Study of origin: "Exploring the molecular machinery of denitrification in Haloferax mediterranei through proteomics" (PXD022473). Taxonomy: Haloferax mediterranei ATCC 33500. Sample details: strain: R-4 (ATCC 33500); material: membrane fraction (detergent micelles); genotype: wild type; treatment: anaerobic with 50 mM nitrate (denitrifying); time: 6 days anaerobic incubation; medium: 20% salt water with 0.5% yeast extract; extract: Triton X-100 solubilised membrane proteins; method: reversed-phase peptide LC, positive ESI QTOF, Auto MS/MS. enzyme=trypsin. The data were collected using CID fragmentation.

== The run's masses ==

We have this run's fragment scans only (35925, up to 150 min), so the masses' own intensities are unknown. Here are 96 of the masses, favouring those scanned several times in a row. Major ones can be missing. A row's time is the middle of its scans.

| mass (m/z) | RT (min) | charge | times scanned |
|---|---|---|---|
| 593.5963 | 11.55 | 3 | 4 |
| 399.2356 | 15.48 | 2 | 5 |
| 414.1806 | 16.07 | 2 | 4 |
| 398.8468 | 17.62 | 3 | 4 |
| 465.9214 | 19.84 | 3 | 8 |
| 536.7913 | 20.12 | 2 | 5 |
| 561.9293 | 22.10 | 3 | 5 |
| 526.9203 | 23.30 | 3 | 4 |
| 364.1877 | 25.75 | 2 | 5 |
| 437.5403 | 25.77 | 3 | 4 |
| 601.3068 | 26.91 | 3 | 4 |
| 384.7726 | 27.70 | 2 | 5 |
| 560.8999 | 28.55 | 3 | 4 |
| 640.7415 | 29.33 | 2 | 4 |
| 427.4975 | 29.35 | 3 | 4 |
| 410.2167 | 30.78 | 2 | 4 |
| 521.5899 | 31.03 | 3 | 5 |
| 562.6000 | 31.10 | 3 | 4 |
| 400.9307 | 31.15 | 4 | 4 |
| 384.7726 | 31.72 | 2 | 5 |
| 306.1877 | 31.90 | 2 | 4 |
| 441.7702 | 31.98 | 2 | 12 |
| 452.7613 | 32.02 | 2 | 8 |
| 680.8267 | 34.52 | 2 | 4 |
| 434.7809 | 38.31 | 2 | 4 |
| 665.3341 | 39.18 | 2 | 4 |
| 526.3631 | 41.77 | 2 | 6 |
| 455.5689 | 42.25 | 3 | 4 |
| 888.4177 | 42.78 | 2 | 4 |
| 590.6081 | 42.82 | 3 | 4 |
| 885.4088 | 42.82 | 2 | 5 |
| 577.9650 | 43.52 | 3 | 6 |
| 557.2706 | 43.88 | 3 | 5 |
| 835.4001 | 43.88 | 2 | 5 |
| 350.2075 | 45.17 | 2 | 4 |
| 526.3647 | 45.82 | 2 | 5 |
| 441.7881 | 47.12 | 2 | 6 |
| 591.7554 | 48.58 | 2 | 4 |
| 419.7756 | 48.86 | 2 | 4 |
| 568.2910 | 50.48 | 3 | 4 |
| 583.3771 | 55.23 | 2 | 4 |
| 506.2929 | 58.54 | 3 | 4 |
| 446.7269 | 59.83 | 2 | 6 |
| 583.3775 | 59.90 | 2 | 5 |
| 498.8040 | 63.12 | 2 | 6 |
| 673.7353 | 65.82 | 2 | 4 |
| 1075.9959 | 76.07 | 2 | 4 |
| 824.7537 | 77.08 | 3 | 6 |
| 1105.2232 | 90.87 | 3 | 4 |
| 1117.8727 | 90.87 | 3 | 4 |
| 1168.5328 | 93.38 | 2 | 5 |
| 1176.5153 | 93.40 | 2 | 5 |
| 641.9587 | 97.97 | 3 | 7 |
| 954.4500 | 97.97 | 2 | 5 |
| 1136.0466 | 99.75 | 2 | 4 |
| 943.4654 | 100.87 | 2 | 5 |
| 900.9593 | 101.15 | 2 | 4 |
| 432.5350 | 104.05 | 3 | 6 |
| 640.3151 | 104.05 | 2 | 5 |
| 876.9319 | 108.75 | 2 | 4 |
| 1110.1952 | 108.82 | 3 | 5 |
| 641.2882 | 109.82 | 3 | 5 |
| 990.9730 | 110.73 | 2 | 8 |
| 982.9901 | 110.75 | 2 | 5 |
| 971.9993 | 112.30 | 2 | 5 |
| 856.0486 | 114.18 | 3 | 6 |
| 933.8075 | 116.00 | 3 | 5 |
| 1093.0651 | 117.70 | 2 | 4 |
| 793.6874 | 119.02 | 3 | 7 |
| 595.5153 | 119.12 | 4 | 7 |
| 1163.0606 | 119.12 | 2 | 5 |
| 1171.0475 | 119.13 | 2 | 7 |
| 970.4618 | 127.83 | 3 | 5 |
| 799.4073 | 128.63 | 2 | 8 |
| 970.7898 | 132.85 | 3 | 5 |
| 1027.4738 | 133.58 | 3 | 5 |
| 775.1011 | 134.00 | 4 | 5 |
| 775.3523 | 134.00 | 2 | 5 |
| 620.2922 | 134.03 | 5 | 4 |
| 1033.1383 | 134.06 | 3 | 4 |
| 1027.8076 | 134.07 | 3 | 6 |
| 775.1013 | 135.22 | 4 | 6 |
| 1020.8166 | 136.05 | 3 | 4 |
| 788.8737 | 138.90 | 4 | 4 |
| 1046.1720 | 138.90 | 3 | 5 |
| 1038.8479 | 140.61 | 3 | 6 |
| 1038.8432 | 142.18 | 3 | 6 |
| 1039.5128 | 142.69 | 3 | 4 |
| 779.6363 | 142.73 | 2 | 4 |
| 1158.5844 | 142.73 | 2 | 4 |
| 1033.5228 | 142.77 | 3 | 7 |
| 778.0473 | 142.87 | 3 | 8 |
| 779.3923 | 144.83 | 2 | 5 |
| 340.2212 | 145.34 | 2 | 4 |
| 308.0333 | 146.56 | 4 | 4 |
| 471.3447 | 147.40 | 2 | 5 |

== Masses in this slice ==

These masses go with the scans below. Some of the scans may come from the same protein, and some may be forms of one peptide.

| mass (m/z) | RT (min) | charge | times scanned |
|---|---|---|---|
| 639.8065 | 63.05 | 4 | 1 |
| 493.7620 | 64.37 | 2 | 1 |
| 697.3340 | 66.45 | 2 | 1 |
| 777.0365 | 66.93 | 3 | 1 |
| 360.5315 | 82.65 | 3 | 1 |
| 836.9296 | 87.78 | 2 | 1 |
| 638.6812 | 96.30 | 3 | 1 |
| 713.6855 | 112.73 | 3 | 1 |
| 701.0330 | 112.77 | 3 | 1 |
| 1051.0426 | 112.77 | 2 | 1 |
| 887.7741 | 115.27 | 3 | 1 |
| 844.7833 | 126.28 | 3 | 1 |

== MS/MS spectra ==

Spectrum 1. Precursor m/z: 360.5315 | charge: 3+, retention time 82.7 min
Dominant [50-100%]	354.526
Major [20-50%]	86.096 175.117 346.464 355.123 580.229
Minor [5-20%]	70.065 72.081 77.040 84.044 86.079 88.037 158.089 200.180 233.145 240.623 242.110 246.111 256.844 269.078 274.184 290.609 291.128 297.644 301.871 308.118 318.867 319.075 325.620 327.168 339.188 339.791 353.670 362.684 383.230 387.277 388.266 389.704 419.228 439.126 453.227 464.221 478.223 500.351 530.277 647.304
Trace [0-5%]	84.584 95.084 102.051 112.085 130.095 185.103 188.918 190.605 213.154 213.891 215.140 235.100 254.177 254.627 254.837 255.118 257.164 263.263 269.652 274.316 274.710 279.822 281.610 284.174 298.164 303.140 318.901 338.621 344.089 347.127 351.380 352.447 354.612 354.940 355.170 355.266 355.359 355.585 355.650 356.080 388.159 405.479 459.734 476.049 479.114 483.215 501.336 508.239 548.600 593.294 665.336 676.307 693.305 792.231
ID: ELLADLIVR + a calcium ion in place of two protons (+37.947 Da) (site open)
Probability: 90%
What each peak is: 72.081 is immonium V, 84.044 is immonium E-H2O, 86.096 is immonium L/I, 112.085 is immonium R-NH3, 158.089 is y1-NH3, 175.117 is y1, 215.140 is a2, 257.164 is y2-NH3, 274.184 is y2, 279.822 is y7³⁺, 327.168 is y5²⁺, 354.526 is precursor-H2O³⁺, 362.684 is y6²⁺, 387.277 is y3, 419.228 is y7²⁺, 500.351 is y4, 580.229 is b5, 693.305 is b6

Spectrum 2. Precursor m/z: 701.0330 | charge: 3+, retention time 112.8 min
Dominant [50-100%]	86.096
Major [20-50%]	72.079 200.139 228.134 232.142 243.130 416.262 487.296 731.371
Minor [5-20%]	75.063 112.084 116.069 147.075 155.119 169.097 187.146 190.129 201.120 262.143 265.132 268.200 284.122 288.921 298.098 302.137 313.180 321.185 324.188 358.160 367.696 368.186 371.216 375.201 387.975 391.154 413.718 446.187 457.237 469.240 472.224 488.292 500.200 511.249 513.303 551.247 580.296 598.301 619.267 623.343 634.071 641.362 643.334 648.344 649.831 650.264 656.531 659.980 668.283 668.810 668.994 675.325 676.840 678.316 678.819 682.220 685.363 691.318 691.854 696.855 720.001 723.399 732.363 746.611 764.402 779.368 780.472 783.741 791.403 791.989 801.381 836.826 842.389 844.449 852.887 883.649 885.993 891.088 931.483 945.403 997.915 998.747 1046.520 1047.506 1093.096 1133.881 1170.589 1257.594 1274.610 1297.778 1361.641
ID: NITGAAIVSDLDSIEDAALGR
Probability: 99%
What each peak is: 72.079 is immonium V, 86.096 is immonium L/I, 200.139 is a2, 228.134 is b2, 232.142 is y2, 358.160 is internal IED, 368.186 is b4-H2O, 413.718 is y8-H2O²⁺, 416.262 is y4, 457.237 is b5, 487.296 is y5, 511.249 is b6-NH3, 580.296 is y11²⁺, 623.343 is b7-H2O, 641.362 is b7, 723.399 is b8-NH3, 731.371 is y7, 844.449 is y8, 931.483 is y9, 1046.520 is y10, 1170.589 is b12, 1257.594 is y12-NH3, 1274.610 is y12, 1361.641 is y13

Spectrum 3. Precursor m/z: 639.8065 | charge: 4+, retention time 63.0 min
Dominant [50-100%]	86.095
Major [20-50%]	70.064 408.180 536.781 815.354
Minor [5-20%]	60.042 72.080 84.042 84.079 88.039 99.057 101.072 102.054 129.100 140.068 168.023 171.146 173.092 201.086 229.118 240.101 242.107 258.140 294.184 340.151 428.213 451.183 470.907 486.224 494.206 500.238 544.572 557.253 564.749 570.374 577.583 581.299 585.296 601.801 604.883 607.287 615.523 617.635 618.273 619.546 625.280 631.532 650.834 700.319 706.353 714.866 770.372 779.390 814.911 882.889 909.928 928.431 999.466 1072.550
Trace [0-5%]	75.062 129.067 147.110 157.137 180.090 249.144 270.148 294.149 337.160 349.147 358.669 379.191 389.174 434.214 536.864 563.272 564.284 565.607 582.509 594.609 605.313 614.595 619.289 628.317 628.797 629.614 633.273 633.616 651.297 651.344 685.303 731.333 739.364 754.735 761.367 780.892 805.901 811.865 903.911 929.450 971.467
ID: AREEVDDIAEQVEPDDEDLLKK
Probability: 90%
What each peak is: 70.064 is immonium P, 72.080 is immonium V, 84.079 is immonium K-NH3, 86.095 is immonium L/I, 88.039 is immonium D, 101.072 is immonium Q, 102.054 is immonium E, 147.110 is y1, 173.092 is internal AE-CO, 201.086 is internal AE, 229.118 is internal EV, 408.180 is b7²⁺, 428.213 is internal AEQV, 486.224 is b4, 500.238 is b9²⁺, 536.781 is y9²⁺, 581.299 is y15³⁺, 585.296 is b5, 628.797 is b11²⁺, 650.834 is y11²⁺, 700.319 is b6, 706.353 is y12-NH3²⁺, 714.866 is y12²⁺, 770.372 is y13-H2O²⁺, 779.390 is y13²⁺, 805.901 is y14-H2O²⁺, 814.911 is y14²⁺, 815.354 is b7, 928.431 is b8, 999.466 is b9, 1072.550 is y9

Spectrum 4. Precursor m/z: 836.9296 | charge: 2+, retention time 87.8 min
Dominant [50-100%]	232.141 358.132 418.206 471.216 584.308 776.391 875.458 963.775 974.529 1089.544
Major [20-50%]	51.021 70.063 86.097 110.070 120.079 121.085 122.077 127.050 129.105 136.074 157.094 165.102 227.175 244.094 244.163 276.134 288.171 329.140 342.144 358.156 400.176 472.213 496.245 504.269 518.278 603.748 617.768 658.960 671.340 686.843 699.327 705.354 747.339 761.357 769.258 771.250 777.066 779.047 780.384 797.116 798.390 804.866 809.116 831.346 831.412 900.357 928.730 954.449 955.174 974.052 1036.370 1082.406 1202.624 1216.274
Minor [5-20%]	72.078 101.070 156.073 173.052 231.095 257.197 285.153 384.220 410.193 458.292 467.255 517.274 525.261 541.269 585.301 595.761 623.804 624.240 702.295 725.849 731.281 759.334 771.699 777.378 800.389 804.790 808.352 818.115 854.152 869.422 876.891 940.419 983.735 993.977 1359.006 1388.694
ID: GVQDALDVVASTVADGR
Probability: 99%
What each peak is: 72.078 is immonium V, 86.097 is immonium L/I, 101.070 is immonium Q, 129.105 is a2, 157.094 is b2, 232.141 is y2, 244.094 is internal ADG, 285.153 is b3, 400.176 is b4, 418.206 is y4, 471.216 is b5, 517.274 is y5, 584.308 is b6, 699.327 is b7, 705.354 is y7, 776.391 is y8, 780.384 is b8-H2O, 798.390 is b8, 875.458 is y9, 974.529 is y10, 1089.544 is y11, 1202.624 is y12, 1388.694 is y14

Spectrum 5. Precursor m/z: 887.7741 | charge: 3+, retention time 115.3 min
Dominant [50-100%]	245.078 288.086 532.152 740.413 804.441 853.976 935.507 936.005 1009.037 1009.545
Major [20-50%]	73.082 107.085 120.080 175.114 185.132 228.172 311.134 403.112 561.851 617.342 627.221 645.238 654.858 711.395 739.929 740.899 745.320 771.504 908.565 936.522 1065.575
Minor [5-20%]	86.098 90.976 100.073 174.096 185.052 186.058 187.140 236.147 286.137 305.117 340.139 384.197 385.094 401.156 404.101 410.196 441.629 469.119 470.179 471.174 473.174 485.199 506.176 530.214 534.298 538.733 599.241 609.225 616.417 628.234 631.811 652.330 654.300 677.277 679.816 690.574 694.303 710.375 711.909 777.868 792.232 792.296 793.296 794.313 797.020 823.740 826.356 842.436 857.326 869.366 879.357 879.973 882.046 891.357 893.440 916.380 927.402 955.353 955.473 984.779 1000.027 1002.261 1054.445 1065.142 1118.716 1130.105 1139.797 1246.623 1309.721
ID: DGDDELFYVEGIGEDVHGVTLLLR
Probability: 90%
What each peak is: 86.098 is immonium L/I, 120.080 is immonium F, 286.137 is internal VEG, 288.086 is b3, 385.094 is b4-H2O, 403.112 is b4, 532.152 is b5, 617.342 is y11-H2O²⁺, 627.221 is b6-H2O, 645.238 is b6, 654.858 is y12²⁺, 739.929 is y14²⁺, 771.504 is y7, 792.296 is b7, 804.441 is y15²⁺, 853.976 is y16²⁺, 908.565 is y8, 935.507 is y17²⁺, 936.005 is y17²⁺ isotope, 955.353 is b8, 1000.027 is y18-H2O²⁺, 1009.037 is y18²⁺, 1009.545 is y18²⁺ isotope, 1054.445 is b9, 1065.575 is y19²⁺, 1130.105 is y20²⁺

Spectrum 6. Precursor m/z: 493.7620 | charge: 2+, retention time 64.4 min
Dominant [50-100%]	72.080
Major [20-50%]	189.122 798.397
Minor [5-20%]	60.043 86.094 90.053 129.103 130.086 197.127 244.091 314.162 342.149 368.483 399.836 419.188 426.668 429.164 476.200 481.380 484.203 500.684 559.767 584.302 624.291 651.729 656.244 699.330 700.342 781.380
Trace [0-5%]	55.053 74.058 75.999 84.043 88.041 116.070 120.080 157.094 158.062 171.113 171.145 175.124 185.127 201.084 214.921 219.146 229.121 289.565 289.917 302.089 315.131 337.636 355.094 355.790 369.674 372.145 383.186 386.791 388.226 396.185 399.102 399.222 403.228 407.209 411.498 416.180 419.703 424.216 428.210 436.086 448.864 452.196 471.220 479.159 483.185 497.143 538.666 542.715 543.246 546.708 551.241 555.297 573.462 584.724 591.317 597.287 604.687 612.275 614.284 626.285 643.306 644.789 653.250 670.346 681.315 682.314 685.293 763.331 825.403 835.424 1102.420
Against scan 4, the neutral mass is about 686.34 Da lighter. Shared peaks include scan 4's b2, b5, b6, b7 and b8. Moved by the same mass: that scan's y8 to 90.053 (y1 here), y9 to 189.122 (y2 here).
ID: GVQDALDVVA
Probability: 99%
What each peak is: 72.080 is immonium V, 84.043 is immonium Q-NH3, 86.094 is immonium L/I, 90.053 is y1, 129.103 is a2, 157.094 is b2, 171.113 is y2-H2O, 189.122 is y2, 315.131 is internal QDA, 399.222 is internal ALDV, 428.210 is internal QDAL, 471.220 is b5, 584.302 is b6, 681.315 is b7-H2O, 682.314 is b7-NH3, 699.330 is b7, 781.380 is b8-NH3, 798.397 is b8

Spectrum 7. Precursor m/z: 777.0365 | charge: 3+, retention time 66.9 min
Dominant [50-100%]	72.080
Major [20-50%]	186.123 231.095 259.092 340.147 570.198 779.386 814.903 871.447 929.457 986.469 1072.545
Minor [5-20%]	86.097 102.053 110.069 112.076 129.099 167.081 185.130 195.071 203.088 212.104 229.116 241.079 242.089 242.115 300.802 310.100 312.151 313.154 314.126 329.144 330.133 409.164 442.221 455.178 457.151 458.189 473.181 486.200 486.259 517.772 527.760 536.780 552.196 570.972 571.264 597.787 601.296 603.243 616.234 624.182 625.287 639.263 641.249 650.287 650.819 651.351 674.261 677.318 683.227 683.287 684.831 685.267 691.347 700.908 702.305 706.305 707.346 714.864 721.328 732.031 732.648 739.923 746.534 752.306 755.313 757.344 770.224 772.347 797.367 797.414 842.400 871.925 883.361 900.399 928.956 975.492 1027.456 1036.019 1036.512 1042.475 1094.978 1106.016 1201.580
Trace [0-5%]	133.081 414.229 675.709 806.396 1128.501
Against scan 3, this peptide measures about 227.11 Da lighter. Shared peaks include that scan's y9, y9²⁺, y12²⁺, y13²⁺ and y14²⁺. Moved by the same mass: scan 3's b9 to 772.347 (b7 here).
ID: EEVDDIAEQVEPDDEDLLKK
Probability: 99%
What each peak is: 72.080 is immonium V, 86.097 is immonium L/I, 102.053 is a1, 185.130 is internal IA, 229.116 is internal EV, 231.095 is a2, 241.079 is b2-H2O, 259.092 is b2, 329.144 is internal AEQ, 340.147 is b3-H2O, 455.178 is b4-H2O, 473.181 is b4, 536.780 is y9²⁺, 570.198 is b5-H2O, 601.296 is y10²⁺, 683.287 is b6-H2O, 685.267 is internal PDDEDL, 714.864 is y12²⁺, 772.347 is b7, 779.386 is y13²⁺, 806.396 is y14-NH3²⁺, 814.903 is y14²⁺, 871.447 is y15²⁺, 883.361 is b8-H2O, 928.956 is y16²⁺, 975.492 is y8, 986.469 is y17²⁺, 1036.019 is y18²⁺, 1036.512 is y18²⁺ isotope, 1072.545 is y9, 1128.501 is b10, 1201.580 is y10

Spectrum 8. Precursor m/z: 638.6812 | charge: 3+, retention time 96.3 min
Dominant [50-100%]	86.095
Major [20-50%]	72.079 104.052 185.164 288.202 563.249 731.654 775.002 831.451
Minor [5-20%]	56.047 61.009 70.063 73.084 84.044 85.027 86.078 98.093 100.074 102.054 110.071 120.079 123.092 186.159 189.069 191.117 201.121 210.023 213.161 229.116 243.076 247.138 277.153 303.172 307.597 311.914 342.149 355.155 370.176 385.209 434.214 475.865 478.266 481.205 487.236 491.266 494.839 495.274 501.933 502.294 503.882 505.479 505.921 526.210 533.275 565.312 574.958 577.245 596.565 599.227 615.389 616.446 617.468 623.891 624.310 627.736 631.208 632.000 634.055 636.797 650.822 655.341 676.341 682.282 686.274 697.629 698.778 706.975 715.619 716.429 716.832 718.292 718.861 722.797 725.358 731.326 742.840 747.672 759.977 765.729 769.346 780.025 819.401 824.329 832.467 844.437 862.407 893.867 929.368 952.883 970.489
ID: VLAENAGLDSIDTLVDLR
Probability: 90%
What each peak is: 72.079 is immonium V, 84.044 is immonium E-H2O, 86.095 is immonium L/I, 102.054 is immonium E, 185.164 is a2, 213.161 is b2, 288.202 is y2, 502.294 is y4, 615.389 is y5, 655.341 is b7, 716.429 is y6, 831.451 is y7, 970.489 is b10

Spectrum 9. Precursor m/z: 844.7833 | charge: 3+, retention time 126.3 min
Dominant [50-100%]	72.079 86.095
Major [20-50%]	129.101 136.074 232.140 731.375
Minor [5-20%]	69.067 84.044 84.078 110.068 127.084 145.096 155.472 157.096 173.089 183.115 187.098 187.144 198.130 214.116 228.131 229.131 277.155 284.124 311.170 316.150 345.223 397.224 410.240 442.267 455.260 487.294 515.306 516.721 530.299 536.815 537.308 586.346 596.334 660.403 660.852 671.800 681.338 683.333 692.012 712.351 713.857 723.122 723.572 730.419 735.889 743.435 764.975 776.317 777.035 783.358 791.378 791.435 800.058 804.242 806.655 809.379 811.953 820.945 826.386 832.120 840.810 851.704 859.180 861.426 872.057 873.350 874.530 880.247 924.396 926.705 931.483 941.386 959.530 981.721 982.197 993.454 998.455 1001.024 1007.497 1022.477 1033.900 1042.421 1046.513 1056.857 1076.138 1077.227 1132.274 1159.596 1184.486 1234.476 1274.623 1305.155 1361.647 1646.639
ID: FLK(+43.01)NITGAAIVSDLDSIEDAALGR
Probability: 20%
Lower-ranked matches: (+43.01)-FLKNITGAAIVSDLDSIEDAALGR (10%); anything else (70%)
The fragments leave the site open.
What each peak is (first sequence): 72.079 is immonium V, 84.044 is immonium E-H2O, 86.095 is immonium L/I, 232.140 is y2, 316.150 is internal SDL, 345.223 is y3, 487.294 is y5, 536.815 is b10²⁺, 586.346 is b11²⁺, 681.338 is y13²⁺, 731.375 is y7, 931.483 is y9, 959.530 is b9, 1046.513 is y10, 1159.596 is y11, 1274.623 is y12, 1361.647 is y13

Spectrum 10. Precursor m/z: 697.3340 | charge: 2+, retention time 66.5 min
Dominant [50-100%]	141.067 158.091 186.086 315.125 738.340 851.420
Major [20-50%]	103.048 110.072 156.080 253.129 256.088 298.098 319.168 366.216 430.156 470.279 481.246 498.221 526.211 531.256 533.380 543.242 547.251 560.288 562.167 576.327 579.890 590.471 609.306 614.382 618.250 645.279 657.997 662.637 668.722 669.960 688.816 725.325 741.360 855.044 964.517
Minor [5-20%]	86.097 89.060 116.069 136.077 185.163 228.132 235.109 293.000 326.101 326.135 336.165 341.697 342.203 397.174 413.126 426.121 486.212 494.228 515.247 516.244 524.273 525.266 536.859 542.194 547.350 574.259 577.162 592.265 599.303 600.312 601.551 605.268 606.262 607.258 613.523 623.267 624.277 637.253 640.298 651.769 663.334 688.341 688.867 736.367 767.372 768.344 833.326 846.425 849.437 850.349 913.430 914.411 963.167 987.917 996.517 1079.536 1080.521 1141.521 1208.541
ID: NAEDLLEQDIHP
Probability: 99%
What each peak is: 86.097 is immonium L/I, 110.072 is immonium H, 116.069 is y1, 158.091 is a2, 186.086 is b2, 253.129 is y2, 298.098 is b3-NH3, 315.125 is b3, 342.203 is internal DLL, 366.216 is y3, 413.126 is b4-NH3, 430.156 is b4, 481.246 is y4, 515.247 is a5, 526.211 is b5-NH3, 543.242 is b5, 592.265 is y5-NH3, 609.306 is y5, 688.341 is precursor-H2O²⁺, 688.816 is precursor-NH3²⁺, 738.340 is y6, 767.372 is b7-H2O, 768.344 is b7-NH3, 851.420 is y7, 913.430 is b8, 964.517 is y8, 1079.536 is y9, 1141.521 is b10

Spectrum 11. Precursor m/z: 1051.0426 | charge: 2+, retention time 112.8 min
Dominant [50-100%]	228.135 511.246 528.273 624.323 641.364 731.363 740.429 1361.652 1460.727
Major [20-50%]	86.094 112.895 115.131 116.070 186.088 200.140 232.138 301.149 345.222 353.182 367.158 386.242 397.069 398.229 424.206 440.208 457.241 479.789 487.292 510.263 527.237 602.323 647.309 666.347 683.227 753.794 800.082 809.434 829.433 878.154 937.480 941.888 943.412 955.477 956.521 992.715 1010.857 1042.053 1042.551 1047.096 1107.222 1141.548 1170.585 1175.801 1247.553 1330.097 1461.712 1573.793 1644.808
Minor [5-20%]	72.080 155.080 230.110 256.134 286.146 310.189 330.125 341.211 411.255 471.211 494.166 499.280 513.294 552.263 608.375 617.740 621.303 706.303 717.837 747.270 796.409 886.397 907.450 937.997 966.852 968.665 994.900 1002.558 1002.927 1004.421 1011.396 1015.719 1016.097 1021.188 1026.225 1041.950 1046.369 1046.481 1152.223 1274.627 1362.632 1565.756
Same neutral mass as scan 2, in a different charge state and at about the same time. The peaks in common include that scan's b5, b7, b12, y2, y5, y7, y12 and y13.
ID: NITGAAIVSDLDSIEDAALGR
Probability: 99%
What each peak is: 72.080 is immonium V, 86.094 is immonium L/I, 200.140 is a2, 228.135 is b2, 232.138 is y2, 301.149 is internal TGAA, 345.222 is y3, 440.208 is b5-NH3, 457.241 is b5, 487.292 is y5, 510.263 is b6-H2O, 511.246 is b6-NH3, 528.273 is b6, 602.323 is y6, 624.323 is b7-NH3, 641.364 is b7, 731.363 is y7, 740.429 is b8, 937.480 is y19²⁺, 1042.053 is precursor-H2O²⁺, 1042.551 is precursor-H2O²⁺ isotope, 1170.585 is b12, 1274.627 is y12, 1361.652 is y13, 1460.727 is y14, 1573.793 is y15

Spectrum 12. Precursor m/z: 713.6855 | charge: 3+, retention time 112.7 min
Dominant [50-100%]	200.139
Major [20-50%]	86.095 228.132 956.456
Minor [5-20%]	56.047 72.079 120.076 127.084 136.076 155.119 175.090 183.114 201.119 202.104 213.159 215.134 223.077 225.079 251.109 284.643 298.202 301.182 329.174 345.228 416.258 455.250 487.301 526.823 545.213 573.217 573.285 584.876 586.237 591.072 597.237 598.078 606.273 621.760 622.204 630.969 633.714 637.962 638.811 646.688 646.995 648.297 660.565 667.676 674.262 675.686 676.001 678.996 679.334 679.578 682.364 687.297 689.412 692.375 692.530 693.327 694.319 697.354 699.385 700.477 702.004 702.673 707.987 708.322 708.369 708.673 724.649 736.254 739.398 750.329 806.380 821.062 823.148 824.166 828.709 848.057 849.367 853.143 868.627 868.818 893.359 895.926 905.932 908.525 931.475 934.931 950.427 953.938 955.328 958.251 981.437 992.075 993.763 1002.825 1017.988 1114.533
ID: NITGAAIVSDLDSIEDAALGR with a potassium ion in place of a proton (+37.956 Da); the site is not settled
Probability: 40%
Lower-ranked matches: anything else (60%)
What each peak is: 72.079 is immonium V, 86.095 is immonium L/I, 200.139 is a2, 228.132 is b2, 301.182 is a3, 345.228 is y3, 416.258 is y4, 487.301 is y5, 806.380 is y15²⁺, 905.932 is y18²⁺, 931.475 is y9, 956.456 is y19²⁺

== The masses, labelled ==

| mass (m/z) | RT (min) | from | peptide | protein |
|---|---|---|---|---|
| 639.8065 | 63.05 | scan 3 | AREEVDDIAEQVEPDDEDLLKK | thsB |
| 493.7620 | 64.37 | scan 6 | GVQDALDVVA | thsB |
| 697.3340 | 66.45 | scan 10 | NAEDLLEQDIHP | thsB |
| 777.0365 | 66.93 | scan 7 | EEVDDIAEQVEPDDEDLLKK | thsB |
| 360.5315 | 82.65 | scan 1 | ELLADLIVR, carrying a calcium ion in place of two protons (+37.947 Da) at an undetermined site | thsB |
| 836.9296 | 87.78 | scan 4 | GVQDALDVVASTVADGR | thsB |
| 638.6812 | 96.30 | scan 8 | VLAENAGLDSIDTLVDLR | thsB |
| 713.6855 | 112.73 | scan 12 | NITGAAIVSDLDSIEDAALGR with a potassium ion in place of a proton (+37.956 Da) (unlocalised) (only a guess) | thsB, if the peptide is right |
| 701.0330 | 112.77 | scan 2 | NITGAAIVSDLDSIEDAALGR | thsB |
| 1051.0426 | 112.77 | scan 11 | NITGAAIVSDLDSIEDAALGR | thsB |
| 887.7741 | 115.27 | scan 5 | DGDDELFYVEGIGEDVHGVTLLLR | thsB |
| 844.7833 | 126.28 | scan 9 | FLK(+43.01)NITGAAIVSDLDSIEDAALGR (only a guess) | thsB, if the peptide is right |

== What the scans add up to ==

- Scans 1, 2, 3, 4, 5, 6, 7, 8, 10 and 11: 9 peptides of Thermosome, beta subunit (thsB, I3R1P8). These scans cover residues 112-123, 137-158, 174-182, 329-349, 355-378, 391-407 and 451-468 of its 554 residues. Scans 9 and 12 may belong here too.